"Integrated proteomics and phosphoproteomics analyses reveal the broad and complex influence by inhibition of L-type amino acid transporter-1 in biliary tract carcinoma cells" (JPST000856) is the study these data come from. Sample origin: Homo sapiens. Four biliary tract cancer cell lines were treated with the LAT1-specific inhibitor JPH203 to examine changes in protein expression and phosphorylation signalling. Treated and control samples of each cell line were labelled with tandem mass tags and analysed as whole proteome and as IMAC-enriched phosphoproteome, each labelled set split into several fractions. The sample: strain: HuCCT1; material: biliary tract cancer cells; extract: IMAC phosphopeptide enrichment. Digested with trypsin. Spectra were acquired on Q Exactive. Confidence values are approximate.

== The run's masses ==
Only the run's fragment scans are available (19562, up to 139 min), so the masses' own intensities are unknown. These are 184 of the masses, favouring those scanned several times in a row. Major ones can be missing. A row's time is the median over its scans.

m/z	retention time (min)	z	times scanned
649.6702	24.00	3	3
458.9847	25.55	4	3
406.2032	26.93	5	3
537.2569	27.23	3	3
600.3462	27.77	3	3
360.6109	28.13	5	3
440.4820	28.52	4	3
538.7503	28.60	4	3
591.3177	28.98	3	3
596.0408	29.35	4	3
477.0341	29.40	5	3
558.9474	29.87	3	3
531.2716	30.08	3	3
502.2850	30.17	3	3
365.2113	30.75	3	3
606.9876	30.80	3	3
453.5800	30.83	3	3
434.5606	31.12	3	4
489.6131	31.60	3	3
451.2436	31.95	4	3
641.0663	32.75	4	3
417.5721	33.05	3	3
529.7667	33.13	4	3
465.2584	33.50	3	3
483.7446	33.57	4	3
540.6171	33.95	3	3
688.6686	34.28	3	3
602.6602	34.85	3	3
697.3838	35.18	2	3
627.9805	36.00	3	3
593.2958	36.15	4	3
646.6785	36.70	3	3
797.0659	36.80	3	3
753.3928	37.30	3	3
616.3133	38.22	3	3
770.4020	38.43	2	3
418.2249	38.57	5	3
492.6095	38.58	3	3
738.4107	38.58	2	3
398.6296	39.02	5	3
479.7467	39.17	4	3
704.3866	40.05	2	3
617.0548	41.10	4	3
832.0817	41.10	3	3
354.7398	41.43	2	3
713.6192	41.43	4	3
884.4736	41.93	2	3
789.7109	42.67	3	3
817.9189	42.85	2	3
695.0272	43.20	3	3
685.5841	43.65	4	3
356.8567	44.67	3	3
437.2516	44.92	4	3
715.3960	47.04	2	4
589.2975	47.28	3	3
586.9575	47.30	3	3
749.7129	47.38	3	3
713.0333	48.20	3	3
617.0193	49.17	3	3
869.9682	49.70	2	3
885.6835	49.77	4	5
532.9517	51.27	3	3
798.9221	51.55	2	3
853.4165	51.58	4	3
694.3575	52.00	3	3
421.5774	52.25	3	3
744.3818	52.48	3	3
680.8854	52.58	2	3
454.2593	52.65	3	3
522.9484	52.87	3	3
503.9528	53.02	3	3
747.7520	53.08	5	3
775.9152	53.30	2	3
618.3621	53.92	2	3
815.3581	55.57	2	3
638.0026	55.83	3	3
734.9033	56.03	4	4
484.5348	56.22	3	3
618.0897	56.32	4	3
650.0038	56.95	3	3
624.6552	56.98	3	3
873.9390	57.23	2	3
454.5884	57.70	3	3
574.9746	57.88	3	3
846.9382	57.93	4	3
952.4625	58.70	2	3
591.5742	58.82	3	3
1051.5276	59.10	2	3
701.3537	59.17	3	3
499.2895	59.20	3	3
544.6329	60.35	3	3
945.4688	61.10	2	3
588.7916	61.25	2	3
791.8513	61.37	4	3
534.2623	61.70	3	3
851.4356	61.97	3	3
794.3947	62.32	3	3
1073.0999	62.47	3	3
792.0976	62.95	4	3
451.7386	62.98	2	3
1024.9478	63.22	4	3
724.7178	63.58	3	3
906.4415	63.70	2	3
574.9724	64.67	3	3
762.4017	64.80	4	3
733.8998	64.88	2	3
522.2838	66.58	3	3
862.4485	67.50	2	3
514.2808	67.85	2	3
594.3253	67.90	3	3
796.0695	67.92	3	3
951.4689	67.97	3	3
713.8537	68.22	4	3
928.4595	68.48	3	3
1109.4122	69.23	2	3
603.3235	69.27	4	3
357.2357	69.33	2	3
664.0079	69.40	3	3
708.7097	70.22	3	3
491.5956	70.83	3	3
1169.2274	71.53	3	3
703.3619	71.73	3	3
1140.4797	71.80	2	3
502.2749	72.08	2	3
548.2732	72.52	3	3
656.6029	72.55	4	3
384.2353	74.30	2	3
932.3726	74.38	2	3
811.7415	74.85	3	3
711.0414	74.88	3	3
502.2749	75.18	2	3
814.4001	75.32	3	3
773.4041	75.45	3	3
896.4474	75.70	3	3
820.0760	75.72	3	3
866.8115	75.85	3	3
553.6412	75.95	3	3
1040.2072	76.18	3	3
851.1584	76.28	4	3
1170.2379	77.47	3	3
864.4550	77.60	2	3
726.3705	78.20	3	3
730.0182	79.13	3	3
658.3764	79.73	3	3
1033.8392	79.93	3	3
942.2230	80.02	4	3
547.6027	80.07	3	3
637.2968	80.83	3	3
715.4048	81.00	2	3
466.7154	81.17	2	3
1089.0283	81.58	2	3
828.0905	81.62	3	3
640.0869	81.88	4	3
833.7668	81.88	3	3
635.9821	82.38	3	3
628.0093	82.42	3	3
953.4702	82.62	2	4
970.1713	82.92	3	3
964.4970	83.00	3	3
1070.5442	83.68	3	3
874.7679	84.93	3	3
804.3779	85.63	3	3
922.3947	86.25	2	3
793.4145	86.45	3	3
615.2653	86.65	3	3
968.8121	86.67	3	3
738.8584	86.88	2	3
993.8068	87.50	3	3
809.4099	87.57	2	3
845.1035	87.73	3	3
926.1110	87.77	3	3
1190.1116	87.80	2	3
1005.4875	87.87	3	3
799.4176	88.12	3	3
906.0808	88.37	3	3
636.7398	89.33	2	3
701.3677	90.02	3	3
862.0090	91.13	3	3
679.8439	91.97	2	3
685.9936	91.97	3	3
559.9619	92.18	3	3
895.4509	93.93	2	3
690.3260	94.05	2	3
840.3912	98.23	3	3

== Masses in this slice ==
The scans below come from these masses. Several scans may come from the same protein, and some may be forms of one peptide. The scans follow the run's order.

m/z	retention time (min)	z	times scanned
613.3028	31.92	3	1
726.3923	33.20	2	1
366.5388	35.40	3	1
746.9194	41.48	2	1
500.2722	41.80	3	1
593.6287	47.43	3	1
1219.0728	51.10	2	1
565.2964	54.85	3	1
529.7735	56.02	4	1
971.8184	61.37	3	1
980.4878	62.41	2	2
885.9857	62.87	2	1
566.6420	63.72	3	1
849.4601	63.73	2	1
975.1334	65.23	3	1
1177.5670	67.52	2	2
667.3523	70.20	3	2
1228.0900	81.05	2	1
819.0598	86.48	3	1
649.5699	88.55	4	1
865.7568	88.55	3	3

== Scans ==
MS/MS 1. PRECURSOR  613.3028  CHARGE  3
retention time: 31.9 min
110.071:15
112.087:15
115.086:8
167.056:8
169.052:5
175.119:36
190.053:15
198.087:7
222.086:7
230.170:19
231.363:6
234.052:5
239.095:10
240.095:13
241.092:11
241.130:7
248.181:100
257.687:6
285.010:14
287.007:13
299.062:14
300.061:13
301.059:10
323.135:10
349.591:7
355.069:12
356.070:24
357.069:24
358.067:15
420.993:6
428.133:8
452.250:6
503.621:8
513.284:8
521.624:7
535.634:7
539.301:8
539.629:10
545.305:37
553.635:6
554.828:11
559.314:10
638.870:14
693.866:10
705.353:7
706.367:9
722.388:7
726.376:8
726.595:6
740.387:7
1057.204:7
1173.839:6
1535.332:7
Top hit: unassigned

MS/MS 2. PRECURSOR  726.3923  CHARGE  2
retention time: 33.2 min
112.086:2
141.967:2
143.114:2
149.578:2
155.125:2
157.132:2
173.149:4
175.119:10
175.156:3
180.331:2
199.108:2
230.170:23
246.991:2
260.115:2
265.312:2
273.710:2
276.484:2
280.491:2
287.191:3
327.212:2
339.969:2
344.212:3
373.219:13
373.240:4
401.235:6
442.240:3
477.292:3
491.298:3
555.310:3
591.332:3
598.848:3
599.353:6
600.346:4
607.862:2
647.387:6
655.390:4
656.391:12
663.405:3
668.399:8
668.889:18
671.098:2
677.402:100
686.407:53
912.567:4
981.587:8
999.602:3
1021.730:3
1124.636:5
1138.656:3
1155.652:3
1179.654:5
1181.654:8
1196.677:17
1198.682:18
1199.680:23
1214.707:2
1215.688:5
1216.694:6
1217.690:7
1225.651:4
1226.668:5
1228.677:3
Top hit: (+229.16)-GGGPGK(+229.16)S(+79.97)PTR
Chance of being right: 0.99
From: Mitotic-spindle organizing protein 2B (MZT2B, Q6NZ67)
Fragment annotation: 112.086 = immonium R-NH3, 175.119 = y1, 230.170 = cleaved tag, 287.191 = b1, 344.212 = b2, 373.219 = y3, 373.240 = a3, 401.235 = b3, 442.240 = y4-H3PO4, 477.292 = y7-H3PO4²⁺, 491.298 = b7-H3PO4²⁺, 555.310 = b5, 677.402 = precursor-H3PO4²⁺, 912.567 = b6, 981.587 = b7-H3PO4

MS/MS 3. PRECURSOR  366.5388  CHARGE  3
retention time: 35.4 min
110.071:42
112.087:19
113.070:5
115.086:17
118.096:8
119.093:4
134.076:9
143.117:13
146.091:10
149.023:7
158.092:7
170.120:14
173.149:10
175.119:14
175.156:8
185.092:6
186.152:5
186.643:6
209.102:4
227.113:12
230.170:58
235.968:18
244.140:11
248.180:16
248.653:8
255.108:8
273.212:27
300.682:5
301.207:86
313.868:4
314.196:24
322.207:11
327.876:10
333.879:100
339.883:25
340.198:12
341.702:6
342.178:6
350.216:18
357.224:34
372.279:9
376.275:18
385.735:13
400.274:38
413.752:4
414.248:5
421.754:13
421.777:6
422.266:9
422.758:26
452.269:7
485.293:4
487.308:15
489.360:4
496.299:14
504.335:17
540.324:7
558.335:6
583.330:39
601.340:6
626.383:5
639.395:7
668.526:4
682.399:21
Top hit: (+229.16)-AVSRLS(+79.97)R
Chance of being right: 0.99
From: Regulator of G-protein signaling 10 (RGS10, O43665) (or a close relative)
Fragment annotation: 112.087 = immonium R-NH3, 158.092 = y1-NH3, 175.119 = y1, 230.170 = cleaved tag, 244.140 = y2-H3PO4, 273.212 = a1, 300.682 = y5-H3PO4²⁺, 301.207 = b1, 322.207 = b4²⁺, 333.879 = precursor-H3PO4³⁺, 350.216 = y6-H3PO4²⁺, 357.224 = y3-H3PO4, 372.279 = a2, 400.274 = b2, 487.308 = b3, 626.383 = b4-NH3

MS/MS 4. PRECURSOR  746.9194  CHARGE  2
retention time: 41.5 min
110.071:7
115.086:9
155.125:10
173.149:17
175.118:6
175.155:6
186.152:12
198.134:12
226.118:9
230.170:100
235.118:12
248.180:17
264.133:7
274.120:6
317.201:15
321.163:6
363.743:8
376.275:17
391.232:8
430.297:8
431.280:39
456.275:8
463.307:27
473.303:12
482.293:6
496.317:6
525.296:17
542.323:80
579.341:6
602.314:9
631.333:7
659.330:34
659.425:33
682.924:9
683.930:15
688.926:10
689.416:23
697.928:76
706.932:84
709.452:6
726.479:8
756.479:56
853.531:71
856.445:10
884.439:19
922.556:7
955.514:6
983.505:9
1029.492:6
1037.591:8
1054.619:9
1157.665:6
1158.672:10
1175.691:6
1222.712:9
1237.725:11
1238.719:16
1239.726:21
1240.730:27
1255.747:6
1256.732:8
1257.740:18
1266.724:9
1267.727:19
Top hit: (+229.16)-SRS(+79.97)PPPVSK(+229.16)
Chance of being right: 0.99
From: Serine/arginine-rich splicing factor 2 (SRSF2, Q01130)
Fragment annotation: 230.170 = cleaved tag, 317.201 = b1, 376.275 = y1, 391.232 = int PPPV, 456.275 = b2-NH3, 463.307 = y2, 473.303 = b2, 542.323 = b3-H3PO4, 659.425 = y4, 697.928 = precursor-H3PO4²⁺, 756.479 = y5, 853.531 = y6, 922.556 = y7-H3PO4

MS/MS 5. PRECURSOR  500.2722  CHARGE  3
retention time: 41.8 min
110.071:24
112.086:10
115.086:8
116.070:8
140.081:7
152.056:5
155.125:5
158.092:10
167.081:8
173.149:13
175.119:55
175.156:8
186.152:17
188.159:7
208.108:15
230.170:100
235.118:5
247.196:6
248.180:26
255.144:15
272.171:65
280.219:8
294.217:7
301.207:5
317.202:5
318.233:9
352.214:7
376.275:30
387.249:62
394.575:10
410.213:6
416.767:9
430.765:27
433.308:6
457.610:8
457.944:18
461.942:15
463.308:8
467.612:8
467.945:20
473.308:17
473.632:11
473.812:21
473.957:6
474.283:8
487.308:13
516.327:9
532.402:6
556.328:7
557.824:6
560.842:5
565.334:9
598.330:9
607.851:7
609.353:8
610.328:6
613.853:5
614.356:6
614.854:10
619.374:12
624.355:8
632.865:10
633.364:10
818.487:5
Top hit: (+229.16)-K(+229.16)ADSLSS(+79.97)PR
Chance of being right: 0.95
From: Bridge-like lipid transfer protein family member 3A (BLTP3A, Q6BDS2)
Fragment annotation: 112.086 = immonium R-NH3, 158.092 = y1-NH3, 175.119 = y1, 230.170 = cleaved tag, 255.144 = y2-NH3, 272.171 = y2, 294.217 = b1²⁺, 387.249 = b3²⁺, 430.765 = b4²⁺, 467.612 = precursor-H3PO4³⁺, 487.308 = b5²⁺, 565.334 = b7-H3PO4²⁺

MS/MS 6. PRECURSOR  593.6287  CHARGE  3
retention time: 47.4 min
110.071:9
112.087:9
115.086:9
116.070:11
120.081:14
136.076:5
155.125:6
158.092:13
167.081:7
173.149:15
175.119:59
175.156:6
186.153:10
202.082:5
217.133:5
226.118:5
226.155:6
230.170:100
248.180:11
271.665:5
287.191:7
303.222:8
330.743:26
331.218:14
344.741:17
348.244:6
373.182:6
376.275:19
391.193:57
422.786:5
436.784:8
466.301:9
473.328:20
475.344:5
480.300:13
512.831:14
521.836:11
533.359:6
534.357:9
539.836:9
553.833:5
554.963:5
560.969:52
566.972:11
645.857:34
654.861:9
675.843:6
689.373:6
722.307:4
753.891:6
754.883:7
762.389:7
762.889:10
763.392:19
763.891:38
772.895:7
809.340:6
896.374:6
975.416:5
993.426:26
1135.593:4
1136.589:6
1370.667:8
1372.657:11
Top hit: (+229.16)-TK(+229.16)PSSFS(+79.97)DSER
Chance of being right: 0.95
From: LEM domain-containing protein 2 (LEMD2, Q8NC56)
Fragment annotation: 112.087 = immonium R-NH3, 120.081 = immonium F, 158.092 = y1-NH3, 175.119 = y1, 230.170 = cleaved tag, 303.222 = a1, 331.218 = b1, 344.741 = b2²⁺, 373.182 = y3-H2O, 391.193 = y3, 436.784 = b4²⁺, 480.300 = b5²⁺, 553.833 = b6²⁺, 560.969 = precursor-H3PO4³⁺, 645.857 = b8-H3PO4²⁺, 675.843 = y10-H3PO4²⁺, 689.373 = b9-H3PO4²⁺, 722.307 = y6-H3PO4, 753.891 = b10-H3PO4²⁺, 809.340 = y7-H3PO4, 896.374 = y8-H3PO4, 993.426 = y9-H3PO4, 1370.667 = b8-H2O

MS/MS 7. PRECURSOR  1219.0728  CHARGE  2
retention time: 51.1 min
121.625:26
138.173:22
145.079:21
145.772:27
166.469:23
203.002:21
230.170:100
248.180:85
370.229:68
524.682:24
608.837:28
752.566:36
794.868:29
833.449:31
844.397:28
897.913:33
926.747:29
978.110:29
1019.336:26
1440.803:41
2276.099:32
Top hit: (+229.16)-EWPDSQAPVTEIMS(+79.97)RPER
Chance of being right: 0.30
Next best: (+229.16)-EWPDSQAPVT(+79.97)EIMSRPER, probability 0.15; (+229.16)-EWPDS(+79.97)QAPVTEIMSRPER, probability 0.10
Localization is not certain.
From: NACHT, LRR and PYD domains-containing protein 5 (NLRP5, P59047), if the peptide is right
Fragment annotation for the first candidate: 230.170 = cleaved tag, 844.397 = b5

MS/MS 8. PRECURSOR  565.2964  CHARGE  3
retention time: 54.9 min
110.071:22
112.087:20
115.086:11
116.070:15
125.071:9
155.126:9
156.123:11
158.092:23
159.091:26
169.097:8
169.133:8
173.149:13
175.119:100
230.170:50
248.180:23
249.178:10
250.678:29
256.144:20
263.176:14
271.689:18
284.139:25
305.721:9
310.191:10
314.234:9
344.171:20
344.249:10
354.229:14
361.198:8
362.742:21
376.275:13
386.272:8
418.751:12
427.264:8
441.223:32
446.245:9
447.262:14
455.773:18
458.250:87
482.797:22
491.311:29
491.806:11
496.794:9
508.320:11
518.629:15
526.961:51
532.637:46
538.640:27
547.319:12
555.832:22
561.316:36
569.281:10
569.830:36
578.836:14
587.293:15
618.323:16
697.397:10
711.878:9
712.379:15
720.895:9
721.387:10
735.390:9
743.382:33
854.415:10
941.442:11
Top hit: (+229.16)-RRLS(+79.97)EGVEPWR
Chance of being right: 0.99
From: Histone acetyltransferase KAT6A (KAT6A, Q92794)
Fragment annotation: 112.087 = immonium R-NH3, 158.092 = y1-NH3, 159.091 = immonium W, 175.119 = y1, 230.170 = cleaved tag, 256.144 = int PW-CO, 263.176 = b2-NH3²⁺, 271.689 = b2²⁺, 284.139 = int PW, 344.171 = y2-NH3, 361.198 = y2, 362.742 = b4-H3PO4²⁺, 386.272 = b1, 427.264 = b5-H3PO4²⁺, 441.223 = y3-NH3, 455.773 = b6-H3PO4²⁺, 458.250 = y3, 532.637 = precursor-H3PO4³⁺, 569.281 = y4-H2O, 569.830 = b8-H3PO4²⁺, 587.293 = y4, 743.382 = y6, 854.415 = y7-H2O, 941.442 = y8-H3PO4

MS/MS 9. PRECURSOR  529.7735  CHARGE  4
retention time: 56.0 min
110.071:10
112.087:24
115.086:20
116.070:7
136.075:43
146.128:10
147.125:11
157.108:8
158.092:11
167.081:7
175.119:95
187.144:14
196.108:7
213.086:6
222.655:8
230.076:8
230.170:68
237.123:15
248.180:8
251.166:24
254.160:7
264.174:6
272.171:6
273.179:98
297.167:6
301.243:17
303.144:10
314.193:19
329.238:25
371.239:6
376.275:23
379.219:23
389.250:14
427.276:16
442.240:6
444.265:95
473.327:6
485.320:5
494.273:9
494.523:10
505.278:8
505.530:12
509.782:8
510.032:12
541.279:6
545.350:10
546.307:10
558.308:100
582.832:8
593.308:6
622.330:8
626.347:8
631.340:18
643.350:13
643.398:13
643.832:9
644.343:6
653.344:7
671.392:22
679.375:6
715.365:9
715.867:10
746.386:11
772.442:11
Top hit: (+229.16)-VDNLTYRTS(+79.97)PDTLRR
Chance of being right: 0.80
Next best: (+229.16)-VDNLTYRT(+79.97)SPDTLRR, probability 0.15
Localization is not certain.
From: Serine/arginine-rich splicing factor 2 (SRSF2, Q01130)
Fragment annotation for the first candidate: 112.087 = immonium R-NH3, 136.075 = immonium Y, 157.108 = y1-H2O, 158.092 = y1-NH3, 175.119 = y1, 213.086 = int PD, 222.655 = y3²⁺, 230.076 = int DN, 230.170 = cleaved tag, 264.174 = y4-H2O²⁺, 273.179 = y4²⁺, 301.243 = a1, 314.193 = y2-NH3, 329.238 = b1, 371.239 = int TLR, 379.219 = y6²⁺, 427.276 = y3-NH3, 444.265 = b2, 505.278 = precursor-H3PO4⁴⁺, 505.530 = precursor-H3PO4⁴⁺+i, 541.279 = b3-NH3, 545.350 = y4, 546.307 = b7²⁺, 558.308 = b3, 631.340 = b9-H3PO4²⁺, 643.350 = y5-NH3, 643.398 = a4, 671.392 = b4, 772.442 = b5

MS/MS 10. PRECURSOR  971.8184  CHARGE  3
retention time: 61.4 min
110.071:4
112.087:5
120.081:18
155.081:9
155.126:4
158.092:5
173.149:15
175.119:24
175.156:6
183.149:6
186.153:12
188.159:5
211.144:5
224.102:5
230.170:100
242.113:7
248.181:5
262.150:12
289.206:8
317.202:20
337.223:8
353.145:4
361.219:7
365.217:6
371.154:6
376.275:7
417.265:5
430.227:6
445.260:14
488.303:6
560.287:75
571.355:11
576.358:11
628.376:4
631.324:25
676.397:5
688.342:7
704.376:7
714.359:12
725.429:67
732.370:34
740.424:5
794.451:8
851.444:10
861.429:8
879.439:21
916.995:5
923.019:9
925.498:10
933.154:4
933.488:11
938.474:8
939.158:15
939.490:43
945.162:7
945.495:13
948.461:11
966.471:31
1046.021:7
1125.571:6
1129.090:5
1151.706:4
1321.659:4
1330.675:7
Top hit: (+229.16)-SQDATFSPGSEQAEK(+229.16)S(+79.97)PGPIVSR
Chance of being right: 0.99
From: Zinc finger C3HC-type protein 1 (ZC3HC1, Q86WB0)
Fragment annotation: 112.087 = immonium R-NH3, 120.081 = immonium F, 155.081 = int PG, 158.092 = y1-NH3, 175.119 = y1, 183.149 = int PI-CO, 211.144 = int PI, 224.102 = int SPG-H2O, 230.170 = cleaved tag, 242.113 = int SPG, 262.150 = y2, 289.206 = a1, 317.202 = b1, 361.219 = y3, 365.217 = int PGPI, 371.154 = int PGSE, 417.265 = a2, 445.260 = b2, 560.287 = b3, 571.355 = y5, 576.358 = y9-H3PO4²⁺, 628.376 = y6, 631.324 = b4, 676.397 = y11-H3PO4²⁺, 704.376 = a5, 714.359 = b5-H2O, 725.429 = y7, 732.370 = b5, 740.424 = y12-H3PO4²⁺, 794.451 = y8-H3PO4, 851.444 = a6, 861.429 = b6-H2O, 879.439 = b6, 925.498 = y16-H3PO4²⁺, 938.474 = a7, 939.158 = precursor-H3PO4³⁺, 939.490 = precursor-H3PO4³⁺+i, 948.461 = b7-H2O, 966.471 = b7, 1046.021 = b16-H3PO4²⁺, 1151.706 = y9-H3PO4

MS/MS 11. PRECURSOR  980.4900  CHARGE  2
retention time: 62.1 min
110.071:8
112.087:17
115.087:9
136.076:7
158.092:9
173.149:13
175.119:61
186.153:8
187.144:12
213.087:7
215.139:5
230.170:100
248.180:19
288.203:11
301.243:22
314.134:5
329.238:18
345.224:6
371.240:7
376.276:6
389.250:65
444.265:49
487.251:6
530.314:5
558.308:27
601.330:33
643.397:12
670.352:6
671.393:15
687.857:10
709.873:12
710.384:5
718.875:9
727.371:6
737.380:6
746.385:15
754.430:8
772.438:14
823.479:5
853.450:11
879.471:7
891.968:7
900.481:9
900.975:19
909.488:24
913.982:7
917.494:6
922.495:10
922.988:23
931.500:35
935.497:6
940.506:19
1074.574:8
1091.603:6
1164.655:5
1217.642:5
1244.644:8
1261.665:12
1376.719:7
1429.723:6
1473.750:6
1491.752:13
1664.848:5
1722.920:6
Top hit: (+229.16)-VDNLTYRTS(+79.97)PDTLR
Chance of being right: 0.95
Next best: (+229.16)-VDNLTYRT(+79.97)SPDTLR, probability 0.05
Localization is not certain.
From: Serine/arginine-rich splicing factor 2 (SRSF2, Q01130)
Fragment annotation for the first candidate: 112.087 = immonium R-NH3, 136.076 = immonium Y, 158.092 = y1-NH3, 175.119 = y1, 187.144 = int LT-CO, 213.087 = int PD, 215.139 = int LT, 230.170 = cleaved tag, 288.203 = y2, 301.243 = a1, 314.134 = int PDT, 329.238 = b1, 371.240 = y3-H2O, 389.250 = y3, 444.265 = b2, 487.251 = y4-NH3, 530.314 = a3, 558.308 = b3, 601.330 = y5, 643.397 = a4, 670.352 = y6-H3PO4, 671.393 = b4, 709.873 = y12-H3PO4²⁺, 737.380 = b11-H3PO4²⁺, 754.430 = b5-H2O, 772.438 = b5, 917.494 = b6-H2O, 931.500 = precursor-H3PO4²⁺, 935.497 = b6, 1074.574 = b7-NH3, 1091.603 = b7, 1261.665 = b9-H3PO4, 1473.750 = b11-H3PO4

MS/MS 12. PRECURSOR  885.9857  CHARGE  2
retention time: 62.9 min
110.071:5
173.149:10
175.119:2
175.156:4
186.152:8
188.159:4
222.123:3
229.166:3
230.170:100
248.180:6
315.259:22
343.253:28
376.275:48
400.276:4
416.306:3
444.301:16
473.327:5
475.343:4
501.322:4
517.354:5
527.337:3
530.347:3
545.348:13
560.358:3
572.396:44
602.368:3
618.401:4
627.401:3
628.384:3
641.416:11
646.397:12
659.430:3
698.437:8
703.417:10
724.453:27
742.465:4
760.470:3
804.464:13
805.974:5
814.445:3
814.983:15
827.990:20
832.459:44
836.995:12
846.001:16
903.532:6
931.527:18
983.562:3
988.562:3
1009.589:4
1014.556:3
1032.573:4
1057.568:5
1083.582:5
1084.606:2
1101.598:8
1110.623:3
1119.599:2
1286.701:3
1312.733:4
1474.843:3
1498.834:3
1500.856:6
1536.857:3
Top hit: (+229.16)-LTTTGQVTS(+79.97)PVK(+229.16) via the M+1 peak
Chance of being right: 0.40
Next best: (+229.16)-LTTTGQVT(+79.97)SPVK(+229.16) via the M+1 peak, probability 0.35; (+229.16)-LTTT(+79.97)GQ(+0.98)VTSPVK(+229.16), probability 0.20
From: DNA ligase 3 (LIG3, P49916)
Fragment annotation for the first candidate: 230.170 = cleaved tag, 315.259 = a1, 343.253 = b1, 376.275 = y1, 416.306 = a2, 444.301 = b2, 475.343 = y2, 517.354 = a3, 527.337 = b3-H2O, 545.348 = b3, 572.396 = y3, 618.401 = a4, 628.384 = b4-H2O, 641.416 = y4-H3PO4, 646.397 = b4, 703.417 = b5, 742.465 = y5-H3PO4, 814.445 = b6-NH3, 1014.556 = b8-NH3

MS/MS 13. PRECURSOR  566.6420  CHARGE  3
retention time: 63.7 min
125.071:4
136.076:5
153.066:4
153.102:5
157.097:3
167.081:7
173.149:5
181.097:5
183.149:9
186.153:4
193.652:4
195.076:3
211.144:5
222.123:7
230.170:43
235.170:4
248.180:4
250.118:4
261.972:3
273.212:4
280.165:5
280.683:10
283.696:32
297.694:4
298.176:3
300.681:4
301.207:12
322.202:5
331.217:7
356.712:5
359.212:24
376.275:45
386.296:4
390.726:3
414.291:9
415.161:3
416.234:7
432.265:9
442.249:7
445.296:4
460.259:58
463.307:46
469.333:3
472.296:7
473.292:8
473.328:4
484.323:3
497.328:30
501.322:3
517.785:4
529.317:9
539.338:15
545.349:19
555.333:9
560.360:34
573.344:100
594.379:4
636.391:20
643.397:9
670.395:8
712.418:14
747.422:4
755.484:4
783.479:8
Top hit: (+229.16)-ETLPISST(+79.97)PSK(+229.16)
Chance of being right: 0.80
Next best: (+229.16)-ETLPIS(+79.97)STPSK(+229.16), probability 0.10; (+229.16)-ETLPISS(+79.97)TPSK(+229.16), probability 0.05
Localization is not certain.
From: Forkhead box protein M1 (FOXM1, Q08050)
Fragment annotation for the first candidate: 183.149 = int LP-CO, 211.144 = int LP, 230.170 = cleaved tag, 280.165 = int PIS-H2O, 280.683 = y3²⁺, 298.176 = int PIS, 322.202 = y4-H3PO4²⁺, 331.217 = a1, 359.212 = b1, 376.275 = y1, 432.265 = a2, 442.249 = b2-H2O, 445.296 = y2-H2O, 460.259 = b2, 463.307 = y2, 545.349 = a3, 555.333 = b3-H2O, 560.360 = y3, 573.344 = b3, 643.397 = y4-H3PO4, 670.395 = b4, 755.484 = a5, 783.479 = b5

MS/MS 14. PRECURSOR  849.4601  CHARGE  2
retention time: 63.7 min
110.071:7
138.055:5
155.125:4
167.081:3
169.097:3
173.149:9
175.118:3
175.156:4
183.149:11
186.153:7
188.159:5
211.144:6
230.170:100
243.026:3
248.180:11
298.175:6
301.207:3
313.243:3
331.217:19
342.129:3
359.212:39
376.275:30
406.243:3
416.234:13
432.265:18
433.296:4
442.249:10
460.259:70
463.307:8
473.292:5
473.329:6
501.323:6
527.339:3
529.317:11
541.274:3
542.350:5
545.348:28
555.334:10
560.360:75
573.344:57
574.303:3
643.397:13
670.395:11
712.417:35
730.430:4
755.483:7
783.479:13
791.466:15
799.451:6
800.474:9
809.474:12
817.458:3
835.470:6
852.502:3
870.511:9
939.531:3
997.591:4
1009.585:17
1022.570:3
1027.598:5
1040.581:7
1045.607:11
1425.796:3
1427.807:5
Top hit: (+229.16)-ETLPISST(+79.97)PSK(+229.16)
Chance of being right: 0.95
From: Forkhead box protein M1 (FOXM1, Q08050)
Fragment annotation: 183.149 = int LP-CO, 211.144 = int LP, 230.170 = cleaved tag, 298.175 = int PIS, 331.217 = a1, 359.212 = b1, 376.275 = y1, 432.265 = a2, 442.249 = b2-H2O, 460.259 = b2, 463.307 = y2, 542.350 = y3-H2O, 545.348 = a3, 555.334 = b3-H2O, 560.360 = y3, 573.344 = b3, 643.397 = y4-H3PO4, 670.395 = b4, 730.430 = y5-H3PO4, 755.483 = a5, 783.479 = b5, 800.474 = precursor-H3PO4²⁺, 817.458 = y6-H3PO4, 852.502 = b6-H2O, 870.511 = b6, 939.531 = b7-H2O, 1027.598 = y8-H3PO4, 1040.581 = b8-H3PO4

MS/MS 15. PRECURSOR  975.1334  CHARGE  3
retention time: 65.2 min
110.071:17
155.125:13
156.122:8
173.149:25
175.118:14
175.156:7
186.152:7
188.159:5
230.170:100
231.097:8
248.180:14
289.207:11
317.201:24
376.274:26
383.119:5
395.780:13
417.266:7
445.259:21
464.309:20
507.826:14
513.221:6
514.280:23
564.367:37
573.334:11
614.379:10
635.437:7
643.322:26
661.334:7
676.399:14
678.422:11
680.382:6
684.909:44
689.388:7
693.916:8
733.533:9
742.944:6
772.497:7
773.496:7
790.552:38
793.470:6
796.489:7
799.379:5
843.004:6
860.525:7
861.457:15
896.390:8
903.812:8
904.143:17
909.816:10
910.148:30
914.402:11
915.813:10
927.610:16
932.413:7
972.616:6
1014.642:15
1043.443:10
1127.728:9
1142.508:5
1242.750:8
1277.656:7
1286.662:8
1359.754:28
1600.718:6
Top hit: (+229.16)-SQSES(+79.97)S(+79.97)DEVTELDLSHGK(+229.16)K(+229.16)
Chance of being right: 0.50
Next best: (+229.16)-SQS(+79.97)ESS(+79.97)DEVTELDLSHGK(+229.16)K(+229.16), probability 0.15; (+229.16)-SQS(+79.97)ES(+79.97)SDEVTELDLSHGK(+229.16)K(+229.16), probability 0.10; (+229.16)-SQSESS(+79.97)DEVT(+79.97)ELDLSHGK(+229.16)K(+229.16), probability 0.10
Localization is not certain.
From: C2 domain-containing protein 5 (C2CD5, Q86YS7)
Fragment annotation for the first candidate: 110.071 = immonium H, 230.170 = cleaved tag, 231.097 = int TE, 289.207 = a1, 317.201 = b1, 376.274 = y1, 395.780 = y3²⁺, 417.266 = a2, 445.259 = b2, 464.309 = y4²⁺, 507.826 = y5²⁺, 514.280 = b3-H2O, 564.367 = y6²⁺, 643.322 = b4-H2O, 661.334 = b4, 678.422 = y8²⁺, 733.533 = y2, 742.944 = y9²⁺, 790.552 = y3, 793.470 = y10²⁺, 843.004 = y11²⁺, 927.610 = y4, 1014.642 = y5, 1127.728 = y6, 1242.750 = y7

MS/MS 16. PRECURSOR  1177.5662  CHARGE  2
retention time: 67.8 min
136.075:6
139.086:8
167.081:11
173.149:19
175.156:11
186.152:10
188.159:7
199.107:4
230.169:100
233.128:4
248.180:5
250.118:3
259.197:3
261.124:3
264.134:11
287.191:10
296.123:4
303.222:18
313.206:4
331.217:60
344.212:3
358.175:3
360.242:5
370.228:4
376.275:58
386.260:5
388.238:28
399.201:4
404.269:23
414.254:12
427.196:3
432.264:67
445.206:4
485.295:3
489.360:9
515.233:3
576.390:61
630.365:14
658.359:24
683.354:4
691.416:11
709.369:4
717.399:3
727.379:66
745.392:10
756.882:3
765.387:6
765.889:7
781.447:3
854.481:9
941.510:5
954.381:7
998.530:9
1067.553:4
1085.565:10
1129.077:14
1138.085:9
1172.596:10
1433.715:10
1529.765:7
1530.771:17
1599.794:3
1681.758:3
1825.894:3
Top hit: (+229.16)-TTPES(+79.97)PPYSSGSYDSIK(+229.16)
Chance of being right: 0.99
From: Nucleolar protein 4-like (NOL4L, Q96MY1)
Fragment annotation: 136.075 = immonium Y, 199.107 = int TP, 230.169 = cleaved tag, 233.128 = int PY-CO, 261.124 = int PY, 303.222 = a1, 331.217 = b1, 358.175 = int PPY, 376.275 = y1, 404.269 = a2, 414.254 = b2-H2O, 432.264 = b2, 445.206 = int PPYS, 489.360 = y2, 576.390 = y3, 630.365 = a4, 658.359 = b4, 691.416 = y4, 727.379 = b5-H3PO4, 765.387 = y12²⁺, 765.889 = y12²⁺+i, 854.481 = y5, 941.510 = y6, 998.530 = y7, 1067.553 = y8-H2O, 1085.565 = y8, 1172.596 = y9, 1529.765 = y12

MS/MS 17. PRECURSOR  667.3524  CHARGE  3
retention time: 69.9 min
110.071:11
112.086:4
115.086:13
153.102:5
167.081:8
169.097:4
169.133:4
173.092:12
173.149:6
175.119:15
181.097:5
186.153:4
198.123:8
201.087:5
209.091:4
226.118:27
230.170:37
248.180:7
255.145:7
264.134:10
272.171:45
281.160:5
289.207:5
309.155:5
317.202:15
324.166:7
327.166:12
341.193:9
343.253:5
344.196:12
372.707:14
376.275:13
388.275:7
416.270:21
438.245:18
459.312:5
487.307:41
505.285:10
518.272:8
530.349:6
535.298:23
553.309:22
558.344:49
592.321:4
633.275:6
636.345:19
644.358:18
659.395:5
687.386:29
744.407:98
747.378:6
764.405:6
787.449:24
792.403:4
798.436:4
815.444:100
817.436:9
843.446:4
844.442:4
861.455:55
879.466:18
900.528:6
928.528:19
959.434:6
Top hit: (+229.16)-SVAAEGALLPQTPPS(+79.97)PR
Chance of being right: 0.99
From: Ras-specific guanine nucleotide-releasing factor RalGPS2 (RALGPS2, Q86X27)
Fragment annotation: 112.086 = immonium R-NH3, 173.092 = int AE-CO, 175.119 = y1, 198.123 = int PQ-CO, 201.087 = int AE, 226.118 = int PQ, 230.170 = cleaved tag, 255.145 = y2-NH3, 272.171 = y2, 289.207 = a1, 309.155 = int PQT-H2O, 317.202 = b1, 327.166 = int PQT, 341.193 = y3-H3PO4, 388.275 = a2, 416.270 = b2, 438.245 = y4-H3PO4, 459.312 = a3, 487.307 = b3, 530.349 = a4, 535.298 = y5-H3PO4, 558.344 = b4, 633.275 = y5, 636.345 = y6-H3PO4, 659.395 = a5, 687.386 = b5, 744.407 = b6, 764.405 = y7-H3PO4, 787.449 = a7, 815.444 = b7, 861.455 = y8-H3PO4, 900.528 = a8, 928.528 = b8, 959.434 = y8

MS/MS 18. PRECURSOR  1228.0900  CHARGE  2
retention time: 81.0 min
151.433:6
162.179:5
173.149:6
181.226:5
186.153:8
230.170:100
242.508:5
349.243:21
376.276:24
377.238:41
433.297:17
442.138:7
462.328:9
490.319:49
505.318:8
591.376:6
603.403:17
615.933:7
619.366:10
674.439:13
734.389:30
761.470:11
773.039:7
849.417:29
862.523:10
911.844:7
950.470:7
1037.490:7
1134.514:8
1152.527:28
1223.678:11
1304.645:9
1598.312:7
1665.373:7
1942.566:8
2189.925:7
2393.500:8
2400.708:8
Top hit: (+229.16)-FLEDDTSDPT(+79.97)YTSALGGK(+229.16)
Chance of being right: 0.55
Next best: (+229.16)-FLEDDTSDPTY(+79.97)TSALGGK(+229.16), probability 0.30; (+229.16)-FLEDDTS(+79.97)DPTYTSALGGK(+229.16), probability 0.05
Localization is not certain.
From: Ephrin type-B receptor 2 (EPHB2, P29323)
Fragment annotation for the first candidate: 230.170 = cleaved tag, 349.243 = a1, 376.276 = y1, 377.238 = b1, 433.297 = y2, 442.138 = int PT(+79.97)Y, 462.328 = a2, 490.319 = b2, 591.376 = a3, 603.403 = y4, 619.366 = b3, 674.439 = y5, 734.389 = b4, 761.470 = y6, 849.417 = b5, 862.523 = y7, 950.470 = b6, 1037.490 = b7, 1134.514 = b8-H2O, 1152.527 = b8

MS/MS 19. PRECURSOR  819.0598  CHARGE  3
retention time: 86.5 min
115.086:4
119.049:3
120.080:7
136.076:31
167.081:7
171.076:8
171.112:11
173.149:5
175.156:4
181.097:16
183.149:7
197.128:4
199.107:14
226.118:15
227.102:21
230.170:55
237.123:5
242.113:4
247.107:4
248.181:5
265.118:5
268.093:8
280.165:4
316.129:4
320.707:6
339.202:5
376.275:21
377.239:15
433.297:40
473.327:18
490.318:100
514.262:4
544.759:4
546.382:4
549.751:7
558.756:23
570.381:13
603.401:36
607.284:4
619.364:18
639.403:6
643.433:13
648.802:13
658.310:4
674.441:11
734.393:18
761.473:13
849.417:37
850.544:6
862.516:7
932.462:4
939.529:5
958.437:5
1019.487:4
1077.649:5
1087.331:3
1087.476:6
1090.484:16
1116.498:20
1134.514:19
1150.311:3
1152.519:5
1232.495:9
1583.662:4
Top hit: (+229.16)-FLEDDTS(+79.97)DPTYTSALGGK(+229.16)
Chance of being right: 0.40
Next best: (+229.16)-FLEDDT(+79.97)SDPTYTSALGGK(+229.16), probability 0.25; (+229.16)-FLEDDTSDPT(+79.97)YTSALGGK(+229.16), probability 0.15; (+229.16)-FLEDDTSDPTY(+79.97)TSALGGK(+229.16), probability 0.15
Localization is not certain.
From: Ephrin type-B receptor 2 (EPHB2, P29323)
Fragment annotation for the first candidate: 120.080 = immonium F, 136.076 = immonium Y, 171.112 = int LG, 181.097 = int PT-H2O, 199.107 = int PT, 230.170 = cleaved tag, 237.123 = int TY-CO, 247.107 = int TY-H2O, 265.118 = int TY, 376.275 = y1, 377.239 = b1, 433.297 = y2, 490.318 = b2, 603.401 = y4, 619.364 = b3, 674.441 = y5, 734.393 = b4, 761.473 = y6, 849.417 = b5, 862.516 = y7, 932.462 = b6-H2O, 1019.487 = b7-H3PO4, 1134.514 = b8-H3PO4, 1232.495 = b8

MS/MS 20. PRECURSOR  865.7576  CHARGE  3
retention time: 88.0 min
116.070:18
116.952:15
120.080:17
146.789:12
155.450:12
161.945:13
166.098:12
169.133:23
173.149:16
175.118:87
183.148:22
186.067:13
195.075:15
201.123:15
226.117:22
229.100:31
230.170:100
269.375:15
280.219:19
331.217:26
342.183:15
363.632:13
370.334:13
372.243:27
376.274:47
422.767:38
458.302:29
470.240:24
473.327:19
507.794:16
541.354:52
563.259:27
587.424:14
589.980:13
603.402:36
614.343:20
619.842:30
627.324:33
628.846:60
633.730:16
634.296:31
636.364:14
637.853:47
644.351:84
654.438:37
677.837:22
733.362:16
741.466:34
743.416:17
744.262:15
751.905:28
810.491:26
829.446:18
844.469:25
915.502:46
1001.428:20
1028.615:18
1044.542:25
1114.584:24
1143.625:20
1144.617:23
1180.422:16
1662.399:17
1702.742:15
Top hit: (+229.16)-K(+229.16)SS(+79.97)TVS(+79.97)EDVEATVPMLQR
Chance of being right: 0.65
Next best: (+229.16)-K(+229.16)S(+79.97)STVS(+79.97)EDVEATVPMLQR, probability 0.20; (+229.16)-K(+229.16)SST(+79.97)VS(+79.97)EDVEATVPMLQR, probability 0.10
Localization is not certain.
From: Volume-regulated anion channel subunit LRRC8A (LRRC8A, Q8IWT6)
Fragment annotation for the first candidate: 175.118 = y1, 230.170 = cleaved tag, 342.183 = int PML, 372.243 = b3-H3PO4²⁺, 422.767 = b4-H3PO4²⁺, 470.240 = int PMLQ, 587.424 = b1, 627.324 = y5-NH3, 644.351 = y5, 677.837 = b8-H3PO4²⁺, 743.416 = y6, 844.469 = y7, 915.502 = y8, 1044.542 = y9, 1143.625 = y10

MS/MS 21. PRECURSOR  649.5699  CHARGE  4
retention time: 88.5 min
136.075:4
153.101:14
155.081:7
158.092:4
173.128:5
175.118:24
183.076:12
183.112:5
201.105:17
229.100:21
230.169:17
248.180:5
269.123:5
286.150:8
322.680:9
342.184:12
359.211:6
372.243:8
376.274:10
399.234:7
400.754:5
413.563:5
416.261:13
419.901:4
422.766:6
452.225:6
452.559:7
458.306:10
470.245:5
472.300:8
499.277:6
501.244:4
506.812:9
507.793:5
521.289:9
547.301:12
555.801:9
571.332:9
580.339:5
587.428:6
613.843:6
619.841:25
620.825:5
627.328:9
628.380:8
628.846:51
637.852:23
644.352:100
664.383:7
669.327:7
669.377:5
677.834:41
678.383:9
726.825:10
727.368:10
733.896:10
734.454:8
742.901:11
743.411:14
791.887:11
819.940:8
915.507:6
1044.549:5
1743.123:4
Top hit: (+229.16)-K(+229.16)SS(+79.97)TVS(+79.97)EDVEATVPMLQR
Chance of being right: 0.55
Next best: (+229.16)-K(+229.16)S(+79.97)STVS(+79.97)EDVEATVPMLQR, probability 0.40
Localization is not certain.
From: Volume-regulated anion channel subunit LRRC8A (LRRC8A, Q8IWT6)
Fragment annotation for the first candidate: 158.092 = y1-NH3, 175.118 = y1, 201.105 = int PM-CO, 229.100 = int PM, 230.169 = cleaved tag, 286.150 = y2-NH3, 322.680 = y5²⁺, 342.184 = int PML, 372.243 = b3-H3PO4²⁺, 399.234 = y3-NH3, 416.261 = y3, 422.766 = b4-H3PO4²⁺, 470.245 = int PMLQ, 472.300 = b5-H3PO4²⁺, 521.289 = b5²⁺, 547.301 = y4, 555.801 = b6-H3PO4²⁺, 587.428 = b1, 620.825 = y11-H2O²⁺, 627.328 = y5-NH3, 644.352 = y5, 677.834 = b8-H3PO4²⁺, 726.825 = b8²⁺, 727.368 = b9-H3PO4²⁺, 791.887 = b10-H3PO4²⁺, 915.507 = y8, 1044.549 = y9

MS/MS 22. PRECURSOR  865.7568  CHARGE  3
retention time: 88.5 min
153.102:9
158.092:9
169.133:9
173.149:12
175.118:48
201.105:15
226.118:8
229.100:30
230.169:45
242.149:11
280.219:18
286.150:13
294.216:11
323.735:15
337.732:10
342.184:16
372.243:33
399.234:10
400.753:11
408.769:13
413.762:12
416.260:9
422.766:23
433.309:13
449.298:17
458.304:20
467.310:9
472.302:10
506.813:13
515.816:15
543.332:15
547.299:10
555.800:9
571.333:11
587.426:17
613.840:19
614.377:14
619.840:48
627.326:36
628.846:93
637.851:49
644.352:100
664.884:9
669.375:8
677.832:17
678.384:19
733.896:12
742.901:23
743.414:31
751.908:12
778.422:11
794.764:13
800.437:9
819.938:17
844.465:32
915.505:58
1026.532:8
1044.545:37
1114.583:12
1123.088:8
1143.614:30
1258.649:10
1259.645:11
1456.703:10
Top hit: (+229.16)-K(+229.16)SS(+79.97)TVS(+79.97)EDVEATVPMLQR
Chance of being right: 0.90
Next best: (+229.16)-K(+229.16)S(+79.97)STVS(+79.97)EDVEATVPMLQR, probability 0.05
Localization is not certain.
From: Volume-regulated anion channel subunit LRRC8A (LRRC8A, Q8IWT6)
Fragment annotation for the first candidate: 158.092 = y1-NH3, 175.118 = y1, 201.105 = int PM-CO, 229.100 = int PM, 230.169 = cleaved tag, 242.149 = int LQ, 286.150 = y2-NH3, 294.216 = b1²⁺, 337.732 = b2²⁺, 342.184 = int PML, 372.243 = b3-H3PO4²⁺, 399.234 = y3-NH3, 416.260 = y3, 422.766 = b4-H3PO4²⁺, 472.302 = b5-H3PO4²⁺, 547.299 = y4, 555.800 = b6-H3PO4²⁺, 587.426 = b1, 627.326 = y5-NH3, 644.352 = y5, 677.832 = b8-H3PO4²⁺, 743.414 = y6, 844.465 = y7, 915.505 = y8, 1026.532 = y9-H2O, 1044.545 = y9, 1143.614 = y10, 1258.649 = y11, 1259.645 = y11+i, 1456.703 = y13-H3PO4

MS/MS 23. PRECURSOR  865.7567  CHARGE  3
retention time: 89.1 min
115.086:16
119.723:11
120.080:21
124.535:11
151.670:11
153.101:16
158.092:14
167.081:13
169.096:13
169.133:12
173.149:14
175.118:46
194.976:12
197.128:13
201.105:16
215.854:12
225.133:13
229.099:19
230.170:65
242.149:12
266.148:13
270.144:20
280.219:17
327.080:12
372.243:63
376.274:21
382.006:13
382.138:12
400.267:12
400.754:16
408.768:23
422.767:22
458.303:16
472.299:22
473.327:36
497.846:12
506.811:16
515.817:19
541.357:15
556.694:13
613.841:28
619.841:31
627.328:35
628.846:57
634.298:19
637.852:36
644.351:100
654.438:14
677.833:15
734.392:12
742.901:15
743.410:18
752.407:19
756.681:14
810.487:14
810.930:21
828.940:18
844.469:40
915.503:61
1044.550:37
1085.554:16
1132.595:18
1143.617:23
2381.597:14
Same precursor as scan 22. Recurring here: that scan's y1, y5, y7, y8, y9 and y10.
Top hit: (+229.16)-K(+229.16)SS(+79.97)TVS(+79.97)EDVEATVPMLQR
Chance of being right: 0.75
Next best: (+229.16)-K(+229.16)S(+79.97)STVS(+79.97)EDVEATVPMLQR, probability 0.20
Localization is not certain.
From: Volume-regulated anion channel subunit LRRC8A (LRRC8A, Q8IWT6)
Fragment annotation for the first candidate: 158.092 = y1-NH3, 175.118 = y1, 230.170 = cleaved tag, 372.243 = b3-H3PO4²⁺, 422.767 = b4-H3PO4²⁺, 472.299 = b5-H3PO4²⁺, 627.328 = y5-NH3, 644.351 = y5, 677.833 = b8-H3PO4²⁺, 844.469 = y7, 915.503 = y8, 1044.550 = y9, 1143.617 = y10

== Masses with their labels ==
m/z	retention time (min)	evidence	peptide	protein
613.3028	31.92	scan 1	unlabelled	-
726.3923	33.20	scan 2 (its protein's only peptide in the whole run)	(+229.16)-GGGPGK(+229.16)S(+79.97)PTR	MZT2B (rests on one peptide)
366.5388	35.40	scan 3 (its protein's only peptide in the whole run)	(+229.16)-AVSRLS(+79.97)R	RGS10 (or a close relative) (rests on one peptide)
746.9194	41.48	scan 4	(+229.16)-SRS(+79.97)PPPVSK(+229.16)	SRSF2
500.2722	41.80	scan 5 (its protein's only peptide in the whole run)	(+229.16)-K(+229.16)ADSLSS(+79.97)PR	BLTP3A (rests on one peptide)
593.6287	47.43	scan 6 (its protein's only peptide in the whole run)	(+229.16)-TK(+229.16)PSSFS(+79.97)DSER	LEMD2 (rests on one peptide)
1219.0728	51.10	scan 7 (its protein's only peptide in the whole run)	(+229.16)-EWPDSQAPVTEIMS(+79.97)RPER (only a guess)	NLRP5, if the peptide is right (rests on one peptide)
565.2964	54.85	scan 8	(+229.16)-RRLS(+79.97)EGVEPWR	KAT6A
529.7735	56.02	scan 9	(+229.16)-VDNLTYRTS(+79.97)PDTLRR (site uncertain)	SRSF2
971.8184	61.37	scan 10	(+229.16)-SQDATFSPGSEQAEK(+229.16)S(+79.97)PGPIVSR	ZC3HC1
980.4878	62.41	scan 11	(+229.16)-VDNLTYRTS(+79.97)PDTLR (site uncertain)	SRSF2
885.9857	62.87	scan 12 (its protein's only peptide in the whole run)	(+229.16)-LTTTGQVTS(+79.97)PVK(+229.16) via the M+1 peak (modification uncertain)	LIG3 (rests on one peptide)
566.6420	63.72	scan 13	(+229.16)-ETLPISST(+79.97)PSK(+229.16) (site uncertain)	FOXM1
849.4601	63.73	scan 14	(+229.16)-ETLPISST(+79.97)PSK(+229.16)	FOXM1
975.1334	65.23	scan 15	(+229.16)-SQSES(+79.97)S(+79.97)DEVTELDLSHGK(+229.16)K(+229.16) (site uncertain)	C2CD5
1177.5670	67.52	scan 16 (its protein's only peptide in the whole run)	(+229.16)-TTPES(+79.97)PPYSSGSYDSIK(+229.16)	NOL4L (rests on one peptide)
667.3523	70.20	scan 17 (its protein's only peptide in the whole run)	(+229.16)-SVAAEGALLPQTPPS(+79.97)PR	RALGPS2 (rests on one peptide)
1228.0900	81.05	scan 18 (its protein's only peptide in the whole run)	(+229.16)-FLEDDTSDPT(+79.97)YTSALGGK(+229.16) (site uncertain)	EPHB2 (rests on one peptide)
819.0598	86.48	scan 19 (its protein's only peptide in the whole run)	(+229.16)-FLEDDTS(+79.97)DPTYTSALGGK(+229.16) (site uncertain)	EPHB2 (rests on one peptide)
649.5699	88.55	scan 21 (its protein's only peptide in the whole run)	(+229.16)-K(+229.16)SS(+79.97)TVS(+79.97)EDVEATVPMLQR (site uncertain)	LRRC8A (rests on one peptide)
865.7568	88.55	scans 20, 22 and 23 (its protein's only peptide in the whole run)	(+229.16)-K(+229.16)SS(+79.97)TVS(+79.97)EDVEATVPMLQR (site uncertain)	LRRC8A (rests on one peptide)

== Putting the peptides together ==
- Scans 4, 9 and 11: 3 peptides of Serine/arginine-rich splicing factor 2 (SRSF2, Q01130). These scans cover residues 18-32 and 189-197 of its 221 residues.